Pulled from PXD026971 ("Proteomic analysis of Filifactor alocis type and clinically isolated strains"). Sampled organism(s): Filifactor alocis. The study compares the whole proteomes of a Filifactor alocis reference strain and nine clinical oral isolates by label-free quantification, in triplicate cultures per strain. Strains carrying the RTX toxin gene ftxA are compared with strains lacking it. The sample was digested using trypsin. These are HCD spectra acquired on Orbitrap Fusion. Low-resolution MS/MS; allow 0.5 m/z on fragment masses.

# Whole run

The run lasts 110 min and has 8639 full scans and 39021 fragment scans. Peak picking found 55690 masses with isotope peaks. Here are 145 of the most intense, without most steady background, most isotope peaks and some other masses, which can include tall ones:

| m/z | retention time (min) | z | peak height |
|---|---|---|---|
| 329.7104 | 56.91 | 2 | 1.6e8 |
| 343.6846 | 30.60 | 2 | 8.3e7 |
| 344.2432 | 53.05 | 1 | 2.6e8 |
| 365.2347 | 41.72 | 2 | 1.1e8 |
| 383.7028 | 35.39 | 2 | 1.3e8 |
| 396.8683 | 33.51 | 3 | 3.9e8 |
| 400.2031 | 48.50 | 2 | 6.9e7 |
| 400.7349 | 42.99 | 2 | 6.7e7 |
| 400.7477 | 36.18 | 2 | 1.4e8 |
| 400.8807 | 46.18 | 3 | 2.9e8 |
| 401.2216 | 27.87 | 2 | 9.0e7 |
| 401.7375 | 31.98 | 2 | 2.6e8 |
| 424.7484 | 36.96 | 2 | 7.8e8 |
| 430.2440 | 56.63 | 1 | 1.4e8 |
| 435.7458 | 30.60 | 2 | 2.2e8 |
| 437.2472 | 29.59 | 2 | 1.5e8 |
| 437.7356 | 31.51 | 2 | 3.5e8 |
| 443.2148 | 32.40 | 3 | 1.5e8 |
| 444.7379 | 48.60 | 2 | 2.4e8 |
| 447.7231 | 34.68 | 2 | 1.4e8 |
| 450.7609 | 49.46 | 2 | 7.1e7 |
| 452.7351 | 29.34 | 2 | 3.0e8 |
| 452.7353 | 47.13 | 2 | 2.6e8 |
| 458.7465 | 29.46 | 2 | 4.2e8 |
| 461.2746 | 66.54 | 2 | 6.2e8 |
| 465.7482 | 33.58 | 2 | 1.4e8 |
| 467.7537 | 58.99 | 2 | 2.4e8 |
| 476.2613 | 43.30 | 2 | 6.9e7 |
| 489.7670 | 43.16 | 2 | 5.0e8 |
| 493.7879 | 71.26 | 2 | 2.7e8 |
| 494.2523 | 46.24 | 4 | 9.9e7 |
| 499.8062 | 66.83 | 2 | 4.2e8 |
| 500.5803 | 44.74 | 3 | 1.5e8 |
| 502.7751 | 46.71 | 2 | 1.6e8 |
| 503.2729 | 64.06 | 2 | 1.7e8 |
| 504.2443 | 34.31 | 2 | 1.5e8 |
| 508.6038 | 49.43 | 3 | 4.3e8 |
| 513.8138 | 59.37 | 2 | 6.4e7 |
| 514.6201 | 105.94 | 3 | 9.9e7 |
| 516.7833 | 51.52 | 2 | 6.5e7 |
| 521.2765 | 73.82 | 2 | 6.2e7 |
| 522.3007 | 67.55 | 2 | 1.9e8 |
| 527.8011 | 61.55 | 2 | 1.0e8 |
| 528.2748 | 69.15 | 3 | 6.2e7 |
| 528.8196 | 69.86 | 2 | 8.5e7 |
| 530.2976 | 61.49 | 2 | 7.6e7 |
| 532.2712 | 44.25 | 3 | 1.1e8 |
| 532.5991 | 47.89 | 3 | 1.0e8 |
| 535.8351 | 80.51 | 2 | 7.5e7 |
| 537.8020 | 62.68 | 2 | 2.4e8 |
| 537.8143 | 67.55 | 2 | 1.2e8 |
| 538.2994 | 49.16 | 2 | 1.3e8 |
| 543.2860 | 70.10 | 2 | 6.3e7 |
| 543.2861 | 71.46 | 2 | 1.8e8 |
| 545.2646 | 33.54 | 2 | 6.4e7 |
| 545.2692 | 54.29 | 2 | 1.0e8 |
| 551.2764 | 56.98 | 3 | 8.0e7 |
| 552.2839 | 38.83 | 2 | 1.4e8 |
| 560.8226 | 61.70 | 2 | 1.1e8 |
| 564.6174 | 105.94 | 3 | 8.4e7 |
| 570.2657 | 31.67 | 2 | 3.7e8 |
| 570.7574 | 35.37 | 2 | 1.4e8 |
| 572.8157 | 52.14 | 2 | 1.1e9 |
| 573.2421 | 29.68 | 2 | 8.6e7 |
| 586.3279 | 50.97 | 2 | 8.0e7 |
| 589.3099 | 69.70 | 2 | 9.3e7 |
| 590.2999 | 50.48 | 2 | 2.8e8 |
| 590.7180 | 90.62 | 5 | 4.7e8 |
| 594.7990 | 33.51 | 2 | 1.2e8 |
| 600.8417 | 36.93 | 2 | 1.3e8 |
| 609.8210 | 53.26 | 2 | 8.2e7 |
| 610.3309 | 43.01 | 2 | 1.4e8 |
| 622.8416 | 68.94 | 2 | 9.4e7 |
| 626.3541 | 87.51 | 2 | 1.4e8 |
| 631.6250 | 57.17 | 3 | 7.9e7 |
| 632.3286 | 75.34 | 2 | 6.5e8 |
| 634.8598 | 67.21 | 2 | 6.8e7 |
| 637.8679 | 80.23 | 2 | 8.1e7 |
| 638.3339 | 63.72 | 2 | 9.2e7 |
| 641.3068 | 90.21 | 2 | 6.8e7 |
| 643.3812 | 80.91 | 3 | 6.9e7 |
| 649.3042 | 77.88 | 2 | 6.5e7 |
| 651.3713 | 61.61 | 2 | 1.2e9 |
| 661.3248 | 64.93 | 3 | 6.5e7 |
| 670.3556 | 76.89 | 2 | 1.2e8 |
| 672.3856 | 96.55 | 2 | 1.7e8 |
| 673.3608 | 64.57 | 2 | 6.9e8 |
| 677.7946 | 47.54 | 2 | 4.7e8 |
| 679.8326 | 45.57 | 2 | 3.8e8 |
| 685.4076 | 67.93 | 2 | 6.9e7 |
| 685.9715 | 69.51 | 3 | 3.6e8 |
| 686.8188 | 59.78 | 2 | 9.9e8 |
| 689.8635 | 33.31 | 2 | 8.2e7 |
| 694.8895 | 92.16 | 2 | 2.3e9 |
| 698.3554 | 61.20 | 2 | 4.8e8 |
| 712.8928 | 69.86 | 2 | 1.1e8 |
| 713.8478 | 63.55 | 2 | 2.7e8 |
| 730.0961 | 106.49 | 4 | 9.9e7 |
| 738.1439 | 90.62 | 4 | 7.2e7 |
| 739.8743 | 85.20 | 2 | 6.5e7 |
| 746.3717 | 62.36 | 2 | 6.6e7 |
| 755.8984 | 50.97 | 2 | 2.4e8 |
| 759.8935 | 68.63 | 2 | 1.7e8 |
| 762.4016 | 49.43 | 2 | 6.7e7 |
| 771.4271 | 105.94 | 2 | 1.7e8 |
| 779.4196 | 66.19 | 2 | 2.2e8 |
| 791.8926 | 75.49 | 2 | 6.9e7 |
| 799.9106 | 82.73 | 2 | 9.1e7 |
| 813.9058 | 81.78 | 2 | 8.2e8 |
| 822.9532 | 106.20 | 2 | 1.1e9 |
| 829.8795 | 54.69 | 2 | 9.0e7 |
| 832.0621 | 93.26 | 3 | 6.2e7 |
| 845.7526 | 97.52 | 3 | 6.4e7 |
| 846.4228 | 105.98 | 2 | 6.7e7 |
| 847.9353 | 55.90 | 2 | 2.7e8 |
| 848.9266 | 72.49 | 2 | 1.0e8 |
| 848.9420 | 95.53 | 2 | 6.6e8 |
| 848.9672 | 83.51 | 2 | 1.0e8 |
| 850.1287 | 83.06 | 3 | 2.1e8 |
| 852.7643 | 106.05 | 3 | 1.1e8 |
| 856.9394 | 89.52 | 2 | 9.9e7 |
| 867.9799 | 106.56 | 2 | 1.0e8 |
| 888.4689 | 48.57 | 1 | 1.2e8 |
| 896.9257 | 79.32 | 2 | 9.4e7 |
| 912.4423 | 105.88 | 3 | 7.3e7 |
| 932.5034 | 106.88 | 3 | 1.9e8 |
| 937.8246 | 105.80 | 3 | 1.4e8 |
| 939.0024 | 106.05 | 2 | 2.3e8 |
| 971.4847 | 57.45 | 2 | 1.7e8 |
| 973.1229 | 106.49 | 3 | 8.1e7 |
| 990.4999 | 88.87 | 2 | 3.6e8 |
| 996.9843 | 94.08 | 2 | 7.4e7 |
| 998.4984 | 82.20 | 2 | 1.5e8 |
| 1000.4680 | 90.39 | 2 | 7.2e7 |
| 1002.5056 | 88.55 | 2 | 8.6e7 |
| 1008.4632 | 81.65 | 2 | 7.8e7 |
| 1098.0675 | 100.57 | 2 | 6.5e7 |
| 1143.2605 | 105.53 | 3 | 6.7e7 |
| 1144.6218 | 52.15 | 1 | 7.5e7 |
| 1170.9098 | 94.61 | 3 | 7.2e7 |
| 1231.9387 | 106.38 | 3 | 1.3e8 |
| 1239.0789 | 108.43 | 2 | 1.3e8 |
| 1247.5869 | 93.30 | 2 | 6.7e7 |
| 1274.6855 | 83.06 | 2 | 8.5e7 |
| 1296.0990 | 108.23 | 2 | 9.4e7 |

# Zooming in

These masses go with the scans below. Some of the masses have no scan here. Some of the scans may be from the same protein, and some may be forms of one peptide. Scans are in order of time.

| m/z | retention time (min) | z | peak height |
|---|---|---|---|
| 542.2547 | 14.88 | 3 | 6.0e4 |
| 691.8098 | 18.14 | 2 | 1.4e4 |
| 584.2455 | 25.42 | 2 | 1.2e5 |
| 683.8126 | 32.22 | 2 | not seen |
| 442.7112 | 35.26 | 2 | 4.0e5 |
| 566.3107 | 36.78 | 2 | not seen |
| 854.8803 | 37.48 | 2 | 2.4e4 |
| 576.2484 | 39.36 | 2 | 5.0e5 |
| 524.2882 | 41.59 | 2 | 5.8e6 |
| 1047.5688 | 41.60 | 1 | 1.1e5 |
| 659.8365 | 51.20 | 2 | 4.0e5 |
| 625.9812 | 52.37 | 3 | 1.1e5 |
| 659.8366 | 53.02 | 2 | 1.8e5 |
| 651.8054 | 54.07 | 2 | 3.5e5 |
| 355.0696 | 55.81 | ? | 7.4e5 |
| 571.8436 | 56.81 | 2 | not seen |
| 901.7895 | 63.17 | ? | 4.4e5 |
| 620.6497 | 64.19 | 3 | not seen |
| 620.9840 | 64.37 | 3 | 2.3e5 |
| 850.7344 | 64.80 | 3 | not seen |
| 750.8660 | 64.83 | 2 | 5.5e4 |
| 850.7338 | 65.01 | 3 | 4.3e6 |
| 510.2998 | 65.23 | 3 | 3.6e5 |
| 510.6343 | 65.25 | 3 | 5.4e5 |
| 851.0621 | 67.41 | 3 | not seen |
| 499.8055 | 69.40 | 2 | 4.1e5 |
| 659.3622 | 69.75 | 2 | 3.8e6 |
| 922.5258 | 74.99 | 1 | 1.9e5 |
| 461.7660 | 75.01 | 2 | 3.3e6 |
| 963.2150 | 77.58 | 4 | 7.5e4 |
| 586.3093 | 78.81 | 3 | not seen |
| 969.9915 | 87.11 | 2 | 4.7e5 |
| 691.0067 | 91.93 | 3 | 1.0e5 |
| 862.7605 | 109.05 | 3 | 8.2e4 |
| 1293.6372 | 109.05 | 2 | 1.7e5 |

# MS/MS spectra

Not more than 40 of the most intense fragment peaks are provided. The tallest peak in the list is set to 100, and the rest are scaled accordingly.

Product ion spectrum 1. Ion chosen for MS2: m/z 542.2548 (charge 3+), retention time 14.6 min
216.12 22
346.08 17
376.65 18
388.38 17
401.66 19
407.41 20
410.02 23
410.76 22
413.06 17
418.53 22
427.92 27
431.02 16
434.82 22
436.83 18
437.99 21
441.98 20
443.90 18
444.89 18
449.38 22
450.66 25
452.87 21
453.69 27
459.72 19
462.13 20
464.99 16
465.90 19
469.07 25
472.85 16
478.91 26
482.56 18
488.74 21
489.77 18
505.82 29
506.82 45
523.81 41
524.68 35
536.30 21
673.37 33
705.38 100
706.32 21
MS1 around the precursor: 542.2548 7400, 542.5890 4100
Peptide: no peptide assigned

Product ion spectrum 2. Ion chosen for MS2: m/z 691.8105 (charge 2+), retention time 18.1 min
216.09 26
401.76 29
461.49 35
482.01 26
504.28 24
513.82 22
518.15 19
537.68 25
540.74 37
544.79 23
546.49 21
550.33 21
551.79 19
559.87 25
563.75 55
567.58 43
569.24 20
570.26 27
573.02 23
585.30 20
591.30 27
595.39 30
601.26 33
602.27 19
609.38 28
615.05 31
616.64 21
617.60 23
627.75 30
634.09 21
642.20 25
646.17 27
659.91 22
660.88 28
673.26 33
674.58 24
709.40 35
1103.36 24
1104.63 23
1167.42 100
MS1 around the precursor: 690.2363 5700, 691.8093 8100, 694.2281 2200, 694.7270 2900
Peptide: SKSEEIEEEM[Oxidation]R
Chance of being right: 90%
Competing matches: n/a
What each peak is:
b2: 216.09
y8^2+: 540.74
b6: 674.58
y5: 709.40
y9: 1167.42

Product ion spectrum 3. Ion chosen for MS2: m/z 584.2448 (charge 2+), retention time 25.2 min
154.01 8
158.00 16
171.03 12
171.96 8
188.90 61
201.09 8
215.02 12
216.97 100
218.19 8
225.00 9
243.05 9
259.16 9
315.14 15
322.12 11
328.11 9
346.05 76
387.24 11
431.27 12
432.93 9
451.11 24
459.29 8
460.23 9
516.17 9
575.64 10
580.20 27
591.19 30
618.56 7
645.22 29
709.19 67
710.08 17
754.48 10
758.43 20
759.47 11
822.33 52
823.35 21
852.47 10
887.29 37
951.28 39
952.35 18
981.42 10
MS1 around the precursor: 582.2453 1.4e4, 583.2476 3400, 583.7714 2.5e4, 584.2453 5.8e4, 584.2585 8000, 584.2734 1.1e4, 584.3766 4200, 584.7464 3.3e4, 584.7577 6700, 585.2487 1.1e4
Peptide: SEEIEEEM[Oxidation]R
Chance of being right: 99%
Competing matches: n/a
What each peak is:
y1-NH3: 158.00
a2: 188.90
b2: 216.97
y2: 322.12
b3-H2O: 328.11
b3: 346.05
y3: 451.11
b4: 459.29
y4: 580.20
y5: 709.19
y5 isotope: 710.08
y6: 822.33
y6 isotope: 823.35
y7: 951.28
y7 isotope: 952.35

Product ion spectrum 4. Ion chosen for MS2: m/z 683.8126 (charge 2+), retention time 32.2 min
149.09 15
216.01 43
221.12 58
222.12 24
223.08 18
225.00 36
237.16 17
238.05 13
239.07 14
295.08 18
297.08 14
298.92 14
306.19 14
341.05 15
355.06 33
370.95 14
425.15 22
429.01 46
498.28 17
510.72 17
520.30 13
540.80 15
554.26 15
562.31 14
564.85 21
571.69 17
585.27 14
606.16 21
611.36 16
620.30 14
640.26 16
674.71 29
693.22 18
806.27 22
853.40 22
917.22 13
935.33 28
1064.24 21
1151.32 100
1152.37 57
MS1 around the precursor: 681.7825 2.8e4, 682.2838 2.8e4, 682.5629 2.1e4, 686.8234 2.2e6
Compared with scan 2, the neutral mass is about 16.00 Da lighter. Shared peaks include that scan's b2. Shifted by that mass: scan 2's y5 to 693.22, y9 to 1151.32.
Peptide: SKSEEIEEEMR
Chance of being right: 99%
Competing matches: n/a
What each peak is:
b2: 216.01
y2: 306.19
y10^2+: 640.26
precursor-H2O^2+: 674.71
y5: 693.22
y6: 806.27
y7: 935.33
y8: 1064.24
y9: 1151.32
y9 isotope: 1152.37

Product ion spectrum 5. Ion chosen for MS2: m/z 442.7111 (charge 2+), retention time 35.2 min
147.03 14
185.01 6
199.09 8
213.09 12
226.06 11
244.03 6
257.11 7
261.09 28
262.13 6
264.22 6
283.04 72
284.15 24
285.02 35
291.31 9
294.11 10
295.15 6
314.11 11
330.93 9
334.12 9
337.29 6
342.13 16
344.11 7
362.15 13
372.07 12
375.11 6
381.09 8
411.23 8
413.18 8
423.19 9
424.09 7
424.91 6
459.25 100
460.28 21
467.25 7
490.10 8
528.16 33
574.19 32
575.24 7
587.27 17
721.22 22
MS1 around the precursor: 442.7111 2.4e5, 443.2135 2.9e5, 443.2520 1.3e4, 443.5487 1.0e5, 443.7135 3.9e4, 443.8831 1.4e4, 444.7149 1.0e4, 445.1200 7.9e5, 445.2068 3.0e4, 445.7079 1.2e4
Peptide: YFDPTNK
Chance of being right: 99%
Competing matches: n/a
What each peak is:
y1: 147.03
y2-NH3: 244.03
y2: 261.09
a2: 283.04
y3-H2O: 344.11
y3: 362.15
y4: 459.25
y4 isotope: 460.28
y5: 574.19
y5 isotope: 575.24
y6 or b6-NH3: 721.22

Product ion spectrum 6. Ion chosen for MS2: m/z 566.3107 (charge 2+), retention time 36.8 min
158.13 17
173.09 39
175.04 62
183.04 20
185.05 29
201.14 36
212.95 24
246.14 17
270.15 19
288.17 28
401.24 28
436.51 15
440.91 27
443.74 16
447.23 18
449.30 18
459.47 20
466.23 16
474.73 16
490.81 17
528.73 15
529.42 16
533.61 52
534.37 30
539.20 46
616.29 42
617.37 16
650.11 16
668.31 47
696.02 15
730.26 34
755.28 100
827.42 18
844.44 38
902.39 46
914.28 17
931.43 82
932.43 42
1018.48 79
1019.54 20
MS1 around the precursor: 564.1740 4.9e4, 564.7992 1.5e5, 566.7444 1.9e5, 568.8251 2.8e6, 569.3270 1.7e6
Peptide: LSSNNSQLLR
Chance of being right: 99%
Competing matches: n/a
What each peak is:
y1-NH3: 158.13
a2: 173.09
y1: 175.04
b2-H2O: 183.04
b2: 201.14
y2-H2O or b3-H2O: 270.15
y2 or b3: 288.17
y3: 401.24
y8^2+: 466.23
y4: 529.42
y5: 616.29
y5 isotope: 617.37
y6: 730.26
y7-NH3 or b8-NH3: 827.42
y7: 844.44
y8: 931.43
y8 isotope: 932.43
y9: 1018.48
y9 isotope: 1019.54

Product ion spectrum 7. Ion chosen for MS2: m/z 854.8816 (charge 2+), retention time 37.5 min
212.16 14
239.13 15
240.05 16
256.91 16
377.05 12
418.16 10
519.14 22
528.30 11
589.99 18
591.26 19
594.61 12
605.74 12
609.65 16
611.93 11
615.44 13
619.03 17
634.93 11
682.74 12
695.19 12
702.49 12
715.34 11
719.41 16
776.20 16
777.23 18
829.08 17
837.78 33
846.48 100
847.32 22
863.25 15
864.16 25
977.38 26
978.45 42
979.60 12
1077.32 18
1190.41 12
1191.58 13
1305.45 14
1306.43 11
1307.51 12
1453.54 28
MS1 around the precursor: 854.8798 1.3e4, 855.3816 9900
Peptide: QQFDNVNSGEATENR
Chance of being right: 99%
Competing matches: n/a
What each peak is:
b2-H2O: 239.13
b2-NH3: 240.05
b2: 256.91
y3: 418.16
b4 or y4: 519.14
y5: 589.99
b6-NH3: 715.34
y6: 719.41
y7: 776.20
y8: 863.25
y9: 977.38
y11 or b11: 1190.41
y12: 1305.45
y12 isotope: 1306.43

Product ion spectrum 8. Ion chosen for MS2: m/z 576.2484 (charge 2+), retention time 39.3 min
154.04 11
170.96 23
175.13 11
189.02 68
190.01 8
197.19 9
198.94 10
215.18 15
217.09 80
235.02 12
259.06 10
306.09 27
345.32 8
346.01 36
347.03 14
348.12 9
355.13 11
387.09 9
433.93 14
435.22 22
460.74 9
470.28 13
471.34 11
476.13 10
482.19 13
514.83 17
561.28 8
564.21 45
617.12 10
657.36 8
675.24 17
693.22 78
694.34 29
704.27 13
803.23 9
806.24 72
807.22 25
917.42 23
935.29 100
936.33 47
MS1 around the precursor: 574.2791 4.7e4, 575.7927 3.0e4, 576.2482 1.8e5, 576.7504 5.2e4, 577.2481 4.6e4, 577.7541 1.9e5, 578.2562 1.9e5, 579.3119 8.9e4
Compared with scan 3, the neutral mass is about 15.99 Da lighter. The peaks in common include that scan's b2 and b3. Shifted by that mass: that scan's y2 to 306.09, y3 to 435.22, y4 to 564.21, y5 to 693.22, y6 to 806.24.
Peptide: SEEIEEEMR
Chance of being right: 99%
Competing matches: n/a
What each peak is:
y1: 175.13
a2: 189.02
b2-H2O: 198.94
b2: 217.09
y2: 306.09
b3: 346.01
y3: 435.22
y4: 564.21
y5-H2O: 675.24
y5: 693.22
y5 isotope: 694.34
y6: 806.24
y6 isotope: 807.22
y7-H2O: 917.42
y7: 935.29
y7 isotope: 936.33

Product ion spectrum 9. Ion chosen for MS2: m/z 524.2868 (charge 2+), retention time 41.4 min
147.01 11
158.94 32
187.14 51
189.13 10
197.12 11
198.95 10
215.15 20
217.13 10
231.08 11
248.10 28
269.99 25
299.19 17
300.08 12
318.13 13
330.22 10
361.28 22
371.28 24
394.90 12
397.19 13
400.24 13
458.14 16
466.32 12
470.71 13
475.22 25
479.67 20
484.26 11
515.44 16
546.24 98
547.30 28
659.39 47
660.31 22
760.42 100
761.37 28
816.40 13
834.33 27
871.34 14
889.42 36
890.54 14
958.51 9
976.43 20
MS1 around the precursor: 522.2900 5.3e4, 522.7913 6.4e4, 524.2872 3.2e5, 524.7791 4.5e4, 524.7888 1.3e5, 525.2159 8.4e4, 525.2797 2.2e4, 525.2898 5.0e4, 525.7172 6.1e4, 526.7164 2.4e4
Peptide: ASETIANLTK
Chance of being right: 99%
Competing matches: n/a
What each peak is:
y1: 147.01
b2: 158.94
y2-NH3: 231.08
y2: 248.10
b3-H2O: 269.99
y6^2+: 330.22
y3: 361.28
y4: 475.22
b5-H2O: 484.26
precursor-H2O^2+: 515.44
y5: 546.24
y5 isotope: 547.30
y6: 659.39
y6 isotope: 660.31
y7: 760.42
y7 isotope: 761.37
y8: 889.42
y8 isotope: 890.54
y9: 976.43

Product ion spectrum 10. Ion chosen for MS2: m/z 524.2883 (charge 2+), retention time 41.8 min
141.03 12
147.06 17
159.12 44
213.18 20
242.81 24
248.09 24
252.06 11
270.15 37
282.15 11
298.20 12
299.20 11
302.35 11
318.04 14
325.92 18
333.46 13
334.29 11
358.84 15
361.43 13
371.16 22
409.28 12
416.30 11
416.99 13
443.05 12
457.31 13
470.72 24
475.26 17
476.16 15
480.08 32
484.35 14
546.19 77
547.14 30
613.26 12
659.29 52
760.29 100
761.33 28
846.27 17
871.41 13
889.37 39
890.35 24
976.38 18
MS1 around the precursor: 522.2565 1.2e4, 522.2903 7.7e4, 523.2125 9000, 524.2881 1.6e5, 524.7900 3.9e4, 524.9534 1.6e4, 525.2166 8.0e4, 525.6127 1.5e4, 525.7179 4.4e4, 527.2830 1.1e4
Same precursor as scan 9 and at about the same time. Recurring here: that scan's y1, y2, y4, y5, y6, y7, y8 and y9.
Peptide: ASETIANLTK
Chance of being right: 99%
Competing matches: n/a
What each peak is:
b2-H2O: 141.03
y1: 147.06
b2: 159.12
y2: 248.09
b3-H2O: 270.15
y4: 475.26
y5: 546.19
y5 isotope: 547.14
y6: 659.29
y7: 760.29
y7 isotope: 761.33
y8-H2O: 871.41
y8: 889.37
y8 isotope: 890.35
y9: 976.38

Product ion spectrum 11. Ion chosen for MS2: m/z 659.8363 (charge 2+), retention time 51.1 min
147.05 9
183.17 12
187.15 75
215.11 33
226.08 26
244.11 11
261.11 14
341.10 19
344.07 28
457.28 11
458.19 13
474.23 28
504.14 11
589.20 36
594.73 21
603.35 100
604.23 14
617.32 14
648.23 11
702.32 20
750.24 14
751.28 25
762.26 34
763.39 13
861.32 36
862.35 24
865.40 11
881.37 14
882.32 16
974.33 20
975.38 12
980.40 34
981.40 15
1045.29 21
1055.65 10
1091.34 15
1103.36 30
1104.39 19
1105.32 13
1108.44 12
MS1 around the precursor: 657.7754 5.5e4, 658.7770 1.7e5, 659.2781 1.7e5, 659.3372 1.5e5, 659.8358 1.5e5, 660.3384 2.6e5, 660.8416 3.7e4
Peptide: LPQDYIDNVNK
Chance of being right: 99%
Competing matches: n/a
What each peak is:
y1: 147.05
a2: 183.17
y2-NH3: 244.11
y2: 261.11
y4-NH3: 457.28
y4: 474.23
y5: 589.20
y10^2+: 603.35
b5: 617.32
y6: 702.32
y7: 865.40
y8: 980.40
y8 isotope: 981.40
y9: 1108.44

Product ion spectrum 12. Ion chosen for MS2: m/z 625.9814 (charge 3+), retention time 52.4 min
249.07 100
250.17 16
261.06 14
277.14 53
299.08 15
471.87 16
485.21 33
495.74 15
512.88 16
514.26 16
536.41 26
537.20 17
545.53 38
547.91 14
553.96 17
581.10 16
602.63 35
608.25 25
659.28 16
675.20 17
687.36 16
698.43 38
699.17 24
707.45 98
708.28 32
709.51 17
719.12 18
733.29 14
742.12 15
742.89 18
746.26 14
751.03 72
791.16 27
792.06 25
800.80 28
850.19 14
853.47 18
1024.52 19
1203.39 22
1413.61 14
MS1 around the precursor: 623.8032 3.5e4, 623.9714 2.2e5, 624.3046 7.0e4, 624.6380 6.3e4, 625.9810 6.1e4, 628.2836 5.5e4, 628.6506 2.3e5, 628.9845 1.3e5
Peptide: IYVSPLTQM[Oxidation]NLDSHNK
Chance of being right: 90%
Competing matches: n/a
What each peak is:
a2: 249.07
y2: 261.06
b2: 277.14
y12^3+: 471.87
y4: 485.21
y10^2+: 602.63
y11^2+: 659.28
b12-H2O^2+: 687.36
y12-H2O^2+: 698.43
y12^2+: 707.45
y13^2+: 751.03
y14^2+: 800.80
y10: 1203.39
y12: 1413.61

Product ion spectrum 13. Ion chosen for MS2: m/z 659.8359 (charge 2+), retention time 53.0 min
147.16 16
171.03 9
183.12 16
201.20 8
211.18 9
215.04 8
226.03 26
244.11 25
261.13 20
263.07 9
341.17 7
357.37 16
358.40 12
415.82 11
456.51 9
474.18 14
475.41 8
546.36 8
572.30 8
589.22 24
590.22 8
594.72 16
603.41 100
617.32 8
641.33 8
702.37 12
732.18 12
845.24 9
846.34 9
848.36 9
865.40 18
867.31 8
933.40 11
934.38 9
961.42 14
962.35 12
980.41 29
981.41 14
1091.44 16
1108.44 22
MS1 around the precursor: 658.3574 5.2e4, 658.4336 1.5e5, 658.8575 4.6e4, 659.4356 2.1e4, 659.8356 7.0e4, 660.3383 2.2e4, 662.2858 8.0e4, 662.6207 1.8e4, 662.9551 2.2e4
The same precursor as scan 11, but 2 min later. The peaks in common include that scan's y2, y4, y5, y6, y7, y8, y9 and y10^2+.
Peptide: LPQDYIDNVNK
Chance of being right: 99%
Competing matches: n/a
What each peak is:
y1: 147.16
a2: 183.12
b2: 211.18
y2-NH3: 244.11
y2: 261.13
y4: 474.18
y5-NH3: 572.30
y5: 589.22
y5 isotope: 590.22
y10^2+: 603.41
b5: 617.32
y6: 702.37
b7: 845.24
y7-NH3: 848.36
y7: 865.40
y8: 980.41
y8 isotope: 981.41
y9-NH3: 1091.44
y9: 1108.44

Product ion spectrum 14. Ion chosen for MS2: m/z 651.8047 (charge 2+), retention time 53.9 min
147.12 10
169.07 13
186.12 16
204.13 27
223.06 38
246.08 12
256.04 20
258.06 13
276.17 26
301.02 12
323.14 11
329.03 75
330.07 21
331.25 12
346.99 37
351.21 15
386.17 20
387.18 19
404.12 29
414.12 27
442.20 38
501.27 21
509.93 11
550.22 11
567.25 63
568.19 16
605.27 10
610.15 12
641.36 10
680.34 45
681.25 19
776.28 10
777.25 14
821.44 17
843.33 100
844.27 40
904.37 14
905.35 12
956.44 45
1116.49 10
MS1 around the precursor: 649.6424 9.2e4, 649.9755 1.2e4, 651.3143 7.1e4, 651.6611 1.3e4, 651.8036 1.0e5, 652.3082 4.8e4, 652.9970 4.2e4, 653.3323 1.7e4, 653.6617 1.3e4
Peptide: EGC[Carbamidomethyl]IYLYQEK
Chance of being right: 99%
Competing matches: n/a
What each peak is:
y1: 147.12
b2-H2O: 169.07
y2-H2O: 258.06
y2: 276.17
b3-H2O: 329.03
b3: 346.99
y3-H2O: 386.17
y3: 404.12
b4-H2O: 442.20
y4-NH3: 550.22
y4: 567.25
y4 isotope: 568.19
b5-H2O: 605.27
y5: 680.34
y5 isotope: 681.25
y6: 843.33
y6 isotope: 844.27
y7: 956.44
y8: 1116.49

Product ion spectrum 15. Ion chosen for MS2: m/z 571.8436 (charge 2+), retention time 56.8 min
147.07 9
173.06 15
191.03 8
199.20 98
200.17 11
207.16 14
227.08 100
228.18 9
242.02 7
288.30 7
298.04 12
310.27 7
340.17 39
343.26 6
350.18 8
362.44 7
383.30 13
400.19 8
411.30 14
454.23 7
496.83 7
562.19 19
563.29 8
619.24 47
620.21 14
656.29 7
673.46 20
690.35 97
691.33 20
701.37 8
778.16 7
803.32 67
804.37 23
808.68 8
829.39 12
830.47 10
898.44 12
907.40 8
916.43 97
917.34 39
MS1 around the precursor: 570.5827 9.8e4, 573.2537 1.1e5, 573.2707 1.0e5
Peptide: IILIAGPSSSGK
Chance of being right: 99%
Competing matches: n/a
What each peak is:
y1: 147.07
a2: 199.20
b2: 227.08
y7^2+: 310.27
b3: 340.17
y6: 562.19
y7: 619.24
y7 isotope: 620.21
y8: 690.35
y8 isotope: 691.33
y9: 803.32
y9 isotope: 804.37
y10-H2O: 898.44
y10: 916.43
y10 isotope: 917.34

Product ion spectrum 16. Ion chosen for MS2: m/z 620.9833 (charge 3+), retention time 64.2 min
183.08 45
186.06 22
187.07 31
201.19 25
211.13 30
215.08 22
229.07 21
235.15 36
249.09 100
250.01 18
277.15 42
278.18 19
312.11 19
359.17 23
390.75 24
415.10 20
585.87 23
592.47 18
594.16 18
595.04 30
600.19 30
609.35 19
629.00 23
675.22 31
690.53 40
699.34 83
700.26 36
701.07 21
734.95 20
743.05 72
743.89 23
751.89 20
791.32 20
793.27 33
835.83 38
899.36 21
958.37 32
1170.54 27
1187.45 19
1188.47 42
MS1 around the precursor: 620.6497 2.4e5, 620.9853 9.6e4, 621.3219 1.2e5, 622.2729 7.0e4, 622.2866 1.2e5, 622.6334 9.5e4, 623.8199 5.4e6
Peptide: IYVSPLTQMNLDSHNK picked at isotope +1
Chance of being right: 90%
Competing matches: n/a
What each peak is:
a2: 249.09
b2: 277.15
y10^2+: 594.16
y5: 600.19
y12^2+: 699.34
y13^2+: 743.05
b14-H2O^2+: 791.32
y8: 958.37
y10-NH3: 1170.54
y10: 1187.45

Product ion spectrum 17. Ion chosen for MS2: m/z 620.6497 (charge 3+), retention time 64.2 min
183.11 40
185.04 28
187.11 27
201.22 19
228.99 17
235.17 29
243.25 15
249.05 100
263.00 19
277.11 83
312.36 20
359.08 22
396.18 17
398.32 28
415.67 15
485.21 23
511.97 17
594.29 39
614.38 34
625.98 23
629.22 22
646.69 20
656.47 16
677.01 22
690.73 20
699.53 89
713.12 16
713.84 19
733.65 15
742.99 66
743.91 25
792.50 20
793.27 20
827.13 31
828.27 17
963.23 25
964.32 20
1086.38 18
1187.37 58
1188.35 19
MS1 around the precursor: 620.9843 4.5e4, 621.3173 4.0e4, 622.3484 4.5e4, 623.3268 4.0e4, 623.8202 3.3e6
Relative to scan 12, the neutral mass is about 16.00 Da lighter. The peaks in common include scan 12's b2 and y4. Moved by the same mass, divided by the ion's charge: scan 12's y10 to 1187.37, y10^2+ to 594.29, y12^2+ to 699.53, y13^2+ to 742.99, y14^2+ to 792.50.
Peptide: IYVSPLTQMNLDSHNK
Chance of being right: 99%
Competing matches: n/a
What each peak is:
y4^2+ or y2-H2O: 243.25
a2: 249.05
b2: 277.11
y3: 398.32
y4: 485.21
y10^2+: 594.29
y12^2+: 699.53
y6: 713.12
y13^2+: 742.99
y14^2+: 792.50
y7: 827.13
y7 isotope: 828.27
y9: 1086.38
y10: 1187.37
y10 isotope: 1188.35

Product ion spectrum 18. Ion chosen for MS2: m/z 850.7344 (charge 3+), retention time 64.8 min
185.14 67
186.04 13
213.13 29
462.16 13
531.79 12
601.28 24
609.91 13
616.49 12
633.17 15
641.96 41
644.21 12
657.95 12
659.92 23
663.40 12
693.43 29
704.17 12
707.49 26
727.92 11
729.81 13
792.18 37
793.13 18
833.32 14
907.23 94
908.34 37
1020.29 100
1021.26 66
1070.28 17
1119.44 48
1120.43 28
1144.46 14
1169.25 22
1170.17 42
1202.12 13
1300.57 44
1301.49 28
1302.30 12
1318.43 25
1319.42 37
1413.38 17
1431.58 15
Peptide: VLGSSFTHEADSSIVLDENSGEEK
Chance of being right: 90%
Competing matches: n/a
What each peak is:
a2: 185.14
b2: 213.13
y4: 462.16
b12^2+ or y11^2+: 616.49
b13^2+: 659.92
y13^2+: 704.17
b14-H2O^2+: 707.49
y7: 792.18
y7 isotope: 793.13
y8: 907.23
y8 isotope: 908.34
y9: 1020.29
y9 isotope: 1021.26
y10: 1119.44
y10 isotope: 1120.43
b11: 1144.46
y22^2+: 1169.25
b13: 1318.43
y12: 1319.42
b14: 1431.58

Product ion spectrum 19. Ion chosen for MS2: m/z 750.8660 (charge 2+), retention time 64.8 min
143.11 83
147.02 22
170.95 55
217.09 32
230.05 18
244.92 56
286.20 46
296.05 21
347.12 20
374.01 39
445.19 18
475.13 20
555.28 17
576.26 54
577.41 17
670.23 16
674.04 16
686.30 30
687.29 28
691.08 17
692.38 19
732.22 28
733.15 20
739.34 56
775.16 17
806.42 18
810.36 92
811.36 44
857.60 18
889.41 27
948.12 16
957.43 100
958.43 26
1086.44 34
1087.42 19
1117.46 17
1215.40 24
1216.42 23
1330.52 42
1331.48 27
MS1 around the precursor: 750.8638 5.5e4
Peptide: AVDEEFAYTQLSK
Chance of being right: 99%
Competing matches: n/a
What each peak is:
a2: 143.11
y1: 147.02
b2: 170.95
b3: 286.20
y3: 347.12
y4: 475.13
y5: 576.26
y5 isotope: 577.41
b6: 691.08
y6: 739.34
y7: 810.36
y7 isotope: 811.36
y8: 957.43
y8 isotope: 958.43
y9: 1086.44
y9 isotope: 1087.42
y10: 1215.40
y10 isotope: 1216.42
y11: 1330.52
y11 isotope: 1331.48

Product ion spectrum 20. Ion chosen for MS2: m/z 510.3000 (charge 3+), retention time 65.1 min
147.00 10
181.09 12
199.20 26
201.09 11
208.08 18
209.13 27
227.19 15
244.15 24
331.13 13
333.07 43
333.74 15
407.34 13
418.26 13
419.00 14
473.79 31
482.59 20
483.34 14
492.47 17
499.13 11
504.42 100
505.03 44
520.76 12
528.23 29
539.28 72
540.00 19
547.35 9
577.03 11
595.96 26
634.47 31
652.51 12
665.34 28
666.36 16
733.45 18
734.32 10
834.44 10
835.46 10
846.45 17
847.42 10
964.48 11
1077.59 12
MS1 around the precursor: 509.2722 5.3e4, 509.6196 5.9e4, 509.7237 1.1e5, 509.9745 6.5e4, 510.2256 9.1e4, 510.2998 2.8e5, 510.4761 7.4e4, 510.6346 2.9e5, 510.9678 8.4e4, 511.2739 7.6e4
Peptide: QPIILEGIHGLNPK
Chance of being right: 99%
Competing matches: n/a
What each peak is:
y1: 147.00
b2-H2O: 208.08
b2-NH3: 209.13
y2: 244.15
y6^2+: 333.07
y8^2+: 418.26
y9-H2O^2+: 473.79
y9^2+: 482.59
b9-H2O^2+: 492.47
precursor-H2O^3+: 504.42
b10-H2O^2+: 520.76
y5: 528.23
y10^2+: 539.28
b5-H2O: 547.35
y11^2+: 595.96
b12-H2O^2+: 634.47
y12^2+: 652.51
y6: 665.34
b7-H2O: 733.45
b7-H2O isotope: 734.32
y8: 835.46
b8-H2O: 846.45
b8-H2O isotope: 847.42
y9: 964.48
y10: 1077.59

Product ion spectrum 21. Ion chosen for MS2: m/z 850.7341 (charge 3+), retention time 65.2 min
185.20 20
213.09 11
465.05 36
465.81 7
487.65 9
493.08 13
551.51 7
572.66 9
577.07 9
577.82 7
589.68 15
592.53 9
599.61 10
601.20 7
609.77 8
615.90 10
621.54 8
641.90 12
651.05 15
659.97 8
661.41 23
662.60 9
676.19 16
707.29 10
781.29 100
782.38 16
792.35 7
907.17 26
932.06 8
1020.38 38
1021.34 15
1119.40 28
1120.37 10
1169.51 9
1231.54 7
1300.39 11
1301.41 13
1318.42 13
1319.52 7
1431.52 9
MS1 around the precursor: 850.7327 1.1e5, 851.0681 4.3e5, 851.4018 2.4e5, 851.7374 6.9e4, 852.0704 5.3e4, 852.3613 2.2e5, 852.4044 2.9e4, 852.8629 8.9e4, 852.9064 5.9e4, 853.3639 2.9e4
The same precursor as scan 18 and at about the same time. Recurring here: that scan's b2, b13, b14, y7, y8, y9, y10 and y22^2+.
Peptide: VLGSSFTHEADSSIVLDENSGEEK
Chance of being right: 90%
Competing matches: n/a
What each peak is:
b2: 213.09
b11^2+: 572.66
b14-H2O^2+: 707.29
y7: 792.35
y8: 907.17
y9: 1020.38
y9 isotope: 1021.34
y10: 1119.40
y10 isotope: 1120.37
y22^2+: 1169.51
b12: 1231.54
b13-H2O: 1300.39
b13: 1318.42
b14: 1431.52

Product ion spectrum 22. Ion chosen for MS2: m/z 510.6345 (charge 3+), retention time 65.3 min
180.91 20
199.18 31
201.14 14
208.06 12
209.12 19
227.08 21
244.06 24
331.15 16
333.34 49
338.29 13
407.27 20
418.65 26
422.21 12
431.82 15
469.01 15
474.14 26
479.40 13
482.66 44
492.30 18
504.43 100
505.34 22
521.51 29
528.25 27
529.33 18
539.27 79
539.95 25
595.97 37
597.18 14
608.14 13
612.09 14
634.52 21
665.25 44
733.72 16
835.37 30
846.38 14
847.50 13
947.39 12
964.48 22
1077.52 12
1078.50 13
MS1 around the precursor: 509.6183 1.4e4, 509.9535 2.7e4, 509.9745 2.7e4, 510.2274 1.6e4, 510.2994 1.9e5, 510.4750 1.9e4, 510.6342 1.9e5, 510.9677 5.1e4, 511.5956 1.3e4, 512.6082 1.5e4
Peptide: QPIILEGIHGLNPK picked at isotope +1
Chance of being right: 99%
Competing matches: n/a
What each peak is:
b2-H2O: 208.06
y2-NH3: 227.08
y2: 244.06
y6^2+: 333.34
y8^2+: 418.65
y9^2+: 482.66
b9-H2O^2+: 492.30
precursor-H2O^3+: 504.43
y5: 528.25
y10^2+: 539.27
y11^2+: 595.97
b12-H2O^2+: 634.52
y6: 665.25
y8: 835.37
b8-H2O: 846.38
y9-NH3: 947.39
y9: 964.48
y10: 1077.52

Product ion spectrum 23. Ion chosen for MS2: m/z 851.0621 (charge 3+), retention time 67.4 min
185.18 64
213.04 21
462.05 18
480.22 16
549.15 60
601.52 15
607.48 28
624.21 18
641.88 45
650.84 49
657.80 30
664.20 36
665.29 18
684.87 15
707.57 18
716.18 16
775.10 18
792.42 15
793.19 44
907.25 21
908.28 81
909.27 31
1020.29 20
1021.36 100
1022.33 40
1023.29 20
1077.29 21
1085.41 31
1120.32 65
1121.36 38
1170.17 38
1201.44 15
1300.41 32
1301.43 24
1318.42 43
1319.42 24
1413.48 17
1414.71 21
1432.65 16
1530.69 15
Against scan 18, this peptide measures about 0.98 Da heavier. The peaks in common include scan 18's b2, b13 and y4.
Peptide: VLGSSFTHEADSSIVLDEN[Deamidated]SGEEK
Chance of being right: 90%
Competing matches: n/a
What each peak is:
a2: 185.18
b2: 213.04
y4: 462.05
b9^2+: 480.22
y5: 549.15
b12-H2O^2+: 607.48
b13-H2O^2+: 650.84
y6: 664.20
y6 isotope: 665.29
b14^2+: 716.18
y7: 793.19
y8: 908.28
y8 isotope: 909.27
y9: 1021.36
y9 isotope: 1022.33
y10: 1120.32
y10 isotope: 1121.36
y22^2+: 1170.17
b13: 1318.42
b13 isotope: 1319.42
b14-H2O: 1413.48
b15: 1530.69

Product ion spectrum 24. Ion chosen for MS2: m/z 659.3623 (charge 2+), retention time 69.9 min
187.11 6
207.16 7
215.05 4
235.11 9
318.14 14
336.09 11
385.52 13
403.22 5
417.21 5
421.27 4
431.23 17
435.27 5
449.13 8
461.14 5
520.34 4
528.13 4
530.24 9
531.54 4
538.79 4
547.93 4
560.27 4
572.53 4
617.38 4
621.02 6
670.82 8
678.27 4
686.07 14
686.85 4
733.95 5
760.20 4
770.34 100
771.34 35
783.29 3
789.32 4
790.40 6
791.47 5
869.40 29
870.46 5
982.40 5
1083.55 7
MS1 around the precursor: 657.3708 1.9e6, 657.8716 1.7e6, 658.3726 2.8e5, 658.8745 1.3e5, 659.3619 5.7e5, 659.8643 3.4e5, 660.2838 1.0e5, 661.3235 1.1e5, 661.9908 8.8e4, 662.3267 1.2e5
Peptide: YATIVPIVGGGDR
Chance of being right: 99%
Competing matches: n/a
What each peak is:
a2: 207.16
b2: 235.11
b3-H2O: 318.14
b3: 336.09
y8^2+: 385.52
a4: 421.27
b4-H2O: 431.23
y9^2+: 435.27
b4: 449.13
y5: 461.14
a5: 520.34
b5-H2O: 530.24
y6: 560.27
a6: 617.38
y8: 770.34
y8 isotope: 771.34
y9: 869.40
y9 isotope: 870.46
y10: 982.40
y11: 1083.55

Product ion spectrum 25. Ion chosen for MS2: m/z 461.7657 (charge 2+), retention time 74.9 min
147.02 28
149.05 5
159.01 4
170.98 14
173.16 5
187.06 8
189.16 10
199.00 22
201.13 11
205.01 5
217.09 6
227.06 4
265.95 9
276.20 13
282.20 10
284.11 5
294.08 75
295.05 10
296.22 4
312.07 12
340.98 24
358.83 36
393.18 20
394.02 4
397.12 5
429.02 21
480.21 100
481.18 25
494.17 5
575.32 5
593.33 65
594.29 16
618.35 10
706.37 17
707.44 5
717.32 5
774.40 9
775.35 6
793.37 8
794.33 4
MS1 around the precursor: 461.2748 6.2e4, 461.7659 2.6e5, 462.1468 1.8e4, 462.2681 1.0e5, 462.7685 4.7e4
Peptide: ESLLSVFK
Chance of being right: 99%
Competing matches: n/a
What each peak is:
y1: 147.02
a2: 189.16
b2-H2O: 199.00
b2: 217.09
y2: 294.08
b3-H2O: 312.07
y3: 393.18
y3 isotope: 394.02
y7^2+: 397.12
y4: 480.21
y4 isotope: 481.18
y5-H2O: 575.32
y5: 593.33
y5 isotope: 594.29
y6: 706.37
y6 isotope: 707.44
y7: 793.37
y7 isotope: 794.33

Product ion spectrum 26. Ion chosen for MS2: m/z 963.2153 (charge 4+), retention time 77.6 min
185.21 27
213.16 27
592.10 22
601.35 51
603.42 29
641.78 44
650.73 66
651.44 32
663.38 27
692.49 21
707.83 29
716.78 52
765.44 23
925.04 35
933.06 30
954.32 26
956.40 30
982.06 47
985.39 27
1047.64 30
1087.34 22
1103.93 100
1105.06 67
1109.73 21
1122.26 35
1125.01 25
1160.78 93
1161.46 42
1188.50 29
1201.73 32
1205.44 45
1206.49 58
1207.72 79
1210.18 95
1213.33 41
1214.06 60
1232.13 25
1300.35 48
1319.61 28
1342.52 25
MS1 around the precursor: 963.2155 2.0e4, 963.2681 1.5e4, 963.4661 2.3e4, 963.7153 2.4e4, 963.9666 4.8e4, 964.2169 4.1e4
Peptide: VLGSSFTHEADSSIVLDENSGEEKLPQDYIDNVNK
Chance of being right: 90%
Competing matches: n/a
What each peak is:
a2: 185.21
b2: 213.16
y10^2+: 603.42
b7: 692.49
b14^2+: 716.78
y16^2+: 925.04
y17^2+: 982.06
y28-H2O^3+: 1047.64
y29^3+: 1087.34
y19^2+: 1103.93
y20^2+: 1160.78
y10-NH3 or y32-H2O^3+: 1188.50
y10: 1205.44
y21^2+: 1210.18
y33^3+: 1213.33

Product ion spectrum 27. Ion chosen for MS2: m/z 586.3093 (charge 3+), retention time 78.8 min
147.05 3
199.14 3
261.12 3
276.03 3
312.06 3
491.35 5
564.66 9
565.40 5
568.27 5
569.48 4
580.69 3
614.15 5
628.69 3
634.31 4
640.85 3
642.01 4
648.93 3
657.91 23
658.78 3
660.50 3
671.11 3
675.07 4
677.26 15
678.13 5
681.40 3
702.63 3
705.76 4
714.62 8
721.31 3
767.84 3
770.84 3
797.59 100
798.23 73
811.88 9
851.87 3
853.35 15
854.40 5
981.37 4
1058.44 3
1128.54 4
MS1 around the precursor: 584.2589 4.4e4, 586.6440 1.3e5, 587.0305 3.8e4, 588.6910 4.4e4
Peptide: ESLLSVFKGDIGSYNK
Chance of being right: 99%
Competing matches: n/a
What each peak is:
y1: 147.05
b2-H2O: 199.14
y2: 261.12
b3-H2O: 312.06
y9^2+: 491.35
y10^2+: 564.66
y5: 568.27
y12-H2O^2+: 648.93
y12^2+: 657.91
y6: 681.40
y13^2+: 714.62
y14^2+: 770.84
y8: 853.35
y8 isotope: 854.40
y9: 981.37
y10: 1128.54

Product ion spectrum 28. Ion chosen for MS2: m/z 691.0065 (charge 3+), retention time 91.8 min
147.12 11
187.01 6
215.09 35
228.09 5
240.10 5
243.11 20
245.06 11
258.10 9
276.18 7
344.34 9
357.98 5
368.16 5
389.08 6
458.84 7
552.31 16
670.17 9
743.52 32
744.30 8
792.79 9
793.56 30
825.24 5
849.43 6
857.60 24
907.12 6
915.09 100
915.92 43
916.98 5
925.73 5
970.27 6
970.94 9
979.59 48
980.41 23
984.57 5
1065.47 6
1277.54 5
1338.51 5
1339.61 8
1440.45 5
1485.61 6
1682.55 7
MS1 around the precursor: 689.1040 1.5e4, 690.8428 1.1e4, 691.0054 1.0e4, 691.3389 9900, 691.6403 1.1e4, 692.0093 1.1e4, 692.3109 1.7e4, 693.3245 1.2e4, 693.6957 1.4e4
Peptide: LEDEVFSWIREDYLEK
Chance of being right: 99%
Competing matches: n/a
What each peak is:
y1: 147.12
a2: 215.09
b2: 243.11
y2-H2O: 258.10
y2: 276.18
y4: 552.31
y10^2+: 670.17
y11^2+: 743.52
y12^2+: 792.79
y13^2+: 857.60
y14^2+: 915.09
y15-NH3^2+ or y15-H2O^2+: 970.94
y15^2+: 979.59
y8: 1065.47
y11: 1485.61

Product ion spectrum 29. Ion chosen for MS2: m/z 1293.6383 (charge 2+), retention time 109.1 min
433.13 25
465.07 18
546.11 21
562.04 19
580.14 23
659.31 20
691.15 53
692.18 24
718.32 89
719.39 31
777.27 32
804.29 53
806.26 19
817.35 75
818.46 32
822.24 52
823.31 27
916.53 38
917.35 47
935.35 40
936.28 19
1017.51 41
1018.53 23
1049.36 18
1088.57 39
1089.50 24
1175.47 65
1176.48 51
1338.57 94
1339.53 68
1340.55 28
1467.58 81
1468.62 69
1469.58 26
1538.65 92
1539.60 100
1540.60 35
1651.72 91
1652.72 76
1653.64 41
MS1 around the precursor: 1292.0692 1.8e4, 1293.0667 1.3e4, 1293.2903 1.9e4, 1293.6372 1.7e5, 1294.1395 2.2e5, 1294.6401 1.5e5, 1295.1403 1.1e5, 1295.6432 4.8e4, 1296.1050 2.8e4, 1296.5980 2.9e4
Peptide: EFSDDDLILAEYSATVVGMEILR
Chance of being right: 99%
Competing matches: n/a
What each peak is:
b6-H2O: 691.15
b6-H2O isotope: 692.18
y6: 718.32
y6 isotope: 719.39
b7-H2O: 804.29
y7: 817.35
y7 isotope: 818.46
b7: 822.24
b7 isotope: 823.31
y8: 916.53
b8-H2O: 917.35
b8: 935.35
b8 isotope: 936.28
y9: 1017.51
y9 isotope: 1018.53
y10: 1088.57
y10 isotope: 1089.50
y11: 1175.47
y11 isotope: 1176.48
y12: 1338.57
y12 isotope: 1339.53
y13: 1467.58
y13 isotope: 1468.62
y14: 1538.65
y14 isotope: 1539.60
y15: 1651.72
y15 isotope: 1652.72

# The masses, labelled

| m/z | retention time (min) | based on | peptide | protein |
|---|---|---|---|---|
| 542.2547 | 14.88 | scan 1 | unassigned | - |
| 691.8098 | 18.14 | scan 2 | SKSEEIEEEM[Oxidation]R | codY |
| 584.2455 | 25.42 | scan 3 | SEEIEEEM[Oxidation]R | codY |
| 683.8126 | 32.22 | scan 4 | SKSEEIEEEMR | codY |
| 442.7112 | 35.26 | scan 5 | YFDPTNK | Phosphoribulokinase/uridine kinase family protein (D6GRB1) |
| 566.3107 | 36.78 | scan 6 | LSSNNSQLLR | Phosphoribulokinase/uridine kinase family protein (D6GRB1) |
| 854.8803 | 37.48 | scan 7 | QQFDNVNSGEATENR | Peptidase, U32 family (D6GRB7) |
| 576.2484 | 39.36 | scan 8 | SEEIEEEMR | codY |
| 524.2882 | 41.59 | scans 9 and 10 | ASETIANLTK | codY |
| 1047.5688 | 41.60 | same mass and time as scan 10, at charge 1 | ASETIANLTK | codY |
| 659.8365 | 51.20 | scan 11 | LPQDYIDNVNK | codY |
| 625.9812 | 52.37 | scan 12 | IYVSPLTQM[Oxidation]NLDSHNK | Phosphoribulokinase/uridine kinase family protein (D6GRB1) |
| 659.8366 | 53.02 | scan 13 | LPQDYIDNVNK | codY |
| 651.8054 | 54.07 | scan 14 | EGC[Carbamidomethyl]IYLYQEK | DUF5301 domain-containing protein (D6GPQ2) |
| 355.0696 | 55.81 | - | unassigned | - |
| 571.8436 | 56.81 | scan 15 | IILIAGPSSSGK | Phosphoribulokinase/uridine kinase family protein (D6GRB1) |
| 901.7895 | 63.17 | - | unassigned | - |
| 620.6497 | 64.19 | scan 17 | IYVSPLTQMNLDSHNK | Phosphoribulokinase/uridine kinase family protein (D6GRB1) |
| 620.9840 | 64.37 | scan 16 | IYVSPLTQMNLDSHNK picked at isotope +1 | Phosphoribulokinase/uridine kinase family protein (D6GRB1) |
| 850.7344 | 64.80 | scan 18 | VLGSSFTHEADSSIVLDENSGEEK | codY |
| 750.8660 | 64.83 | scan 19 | AVDEEFAYTQLSK | Peptidase, U32 family (D6GRB7) |
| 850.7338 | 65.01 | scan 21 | VLGSSFTHEADSSIVLDENSGEEK | codY |
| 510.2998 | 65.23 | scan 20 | QPIILEGIHGLNPK | Phosphoribulokinase/uridine kinase family protein (D6GRB1) |
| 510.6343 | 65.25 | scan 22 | QPIILEGIHGLNPK picked at isotope +1 | Phosphoribulokinase/uridine kinase family protein (D6GRB1) |
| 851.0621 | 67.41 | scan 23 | VLGSSFTHEADSSIVLDEN[Deamidated]SGEEK | codY |
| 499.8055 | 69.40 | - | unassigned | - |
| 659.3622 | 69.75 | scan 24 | YATIVPIVGGGDR | codY |
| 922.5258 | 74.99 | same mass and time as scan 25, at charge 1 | ESLLSVFK | codY |
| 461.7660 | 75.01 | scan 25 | ESLLSVFK | codY |
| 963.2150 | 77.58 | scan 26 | VLGSSFTHEADSSIVLDENSGEEKLPQDYIDNVNK | codY |
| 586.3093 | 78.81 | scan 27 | ESLLSVFKGDIGSYNK | codY |
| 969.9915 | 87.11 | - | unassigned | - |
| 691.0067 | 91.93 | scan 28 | LEDEVFSWIREDYLEK | DUF5301 domain-containing protein (D6GPQ2) |
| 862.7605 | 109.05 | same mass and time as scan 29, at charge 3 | EFSDDDLILAEYSATVVGMEILR | codY |
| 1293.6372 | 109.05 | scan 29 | EFSDDDLILAEYSATVVGMEILR | codY |

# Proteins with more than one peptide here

- Scans 2, 3, 4, 8, 9, 10, 11, 13, 18, 21, 23, 24, 25, 26, 27 and 29: 10 peptides of Global transcriptional regulator CodY (codY, D6GRC3). These scans cover residues 50-123 and 135-168 of its 260 residues.
- Scans 5, 6, 12, 15, 16, 17, 20 and 22: 5 peptides of Phosphoribulokinase/uridine kinase family protein (HMPREF0389_00116, D6GRB1). These scans cover residues 143-152, 278-289, 369-375, 382-395 and 408-423 of its 542 residues.
- Scans 7 and 19: 2 peptides of Peptidase, U32 family (HMPREF0389_00122, D6GRB7). These scans cover residues 443-455 and 518-532 of its 766 residues.
- Scans 14 and 28: 2 peptides of DUF5301 domain-containing protein (HMPREF0389_00675, D6GPQ2). These scans cover residues 103-112 and 127-142 of its 142 residues.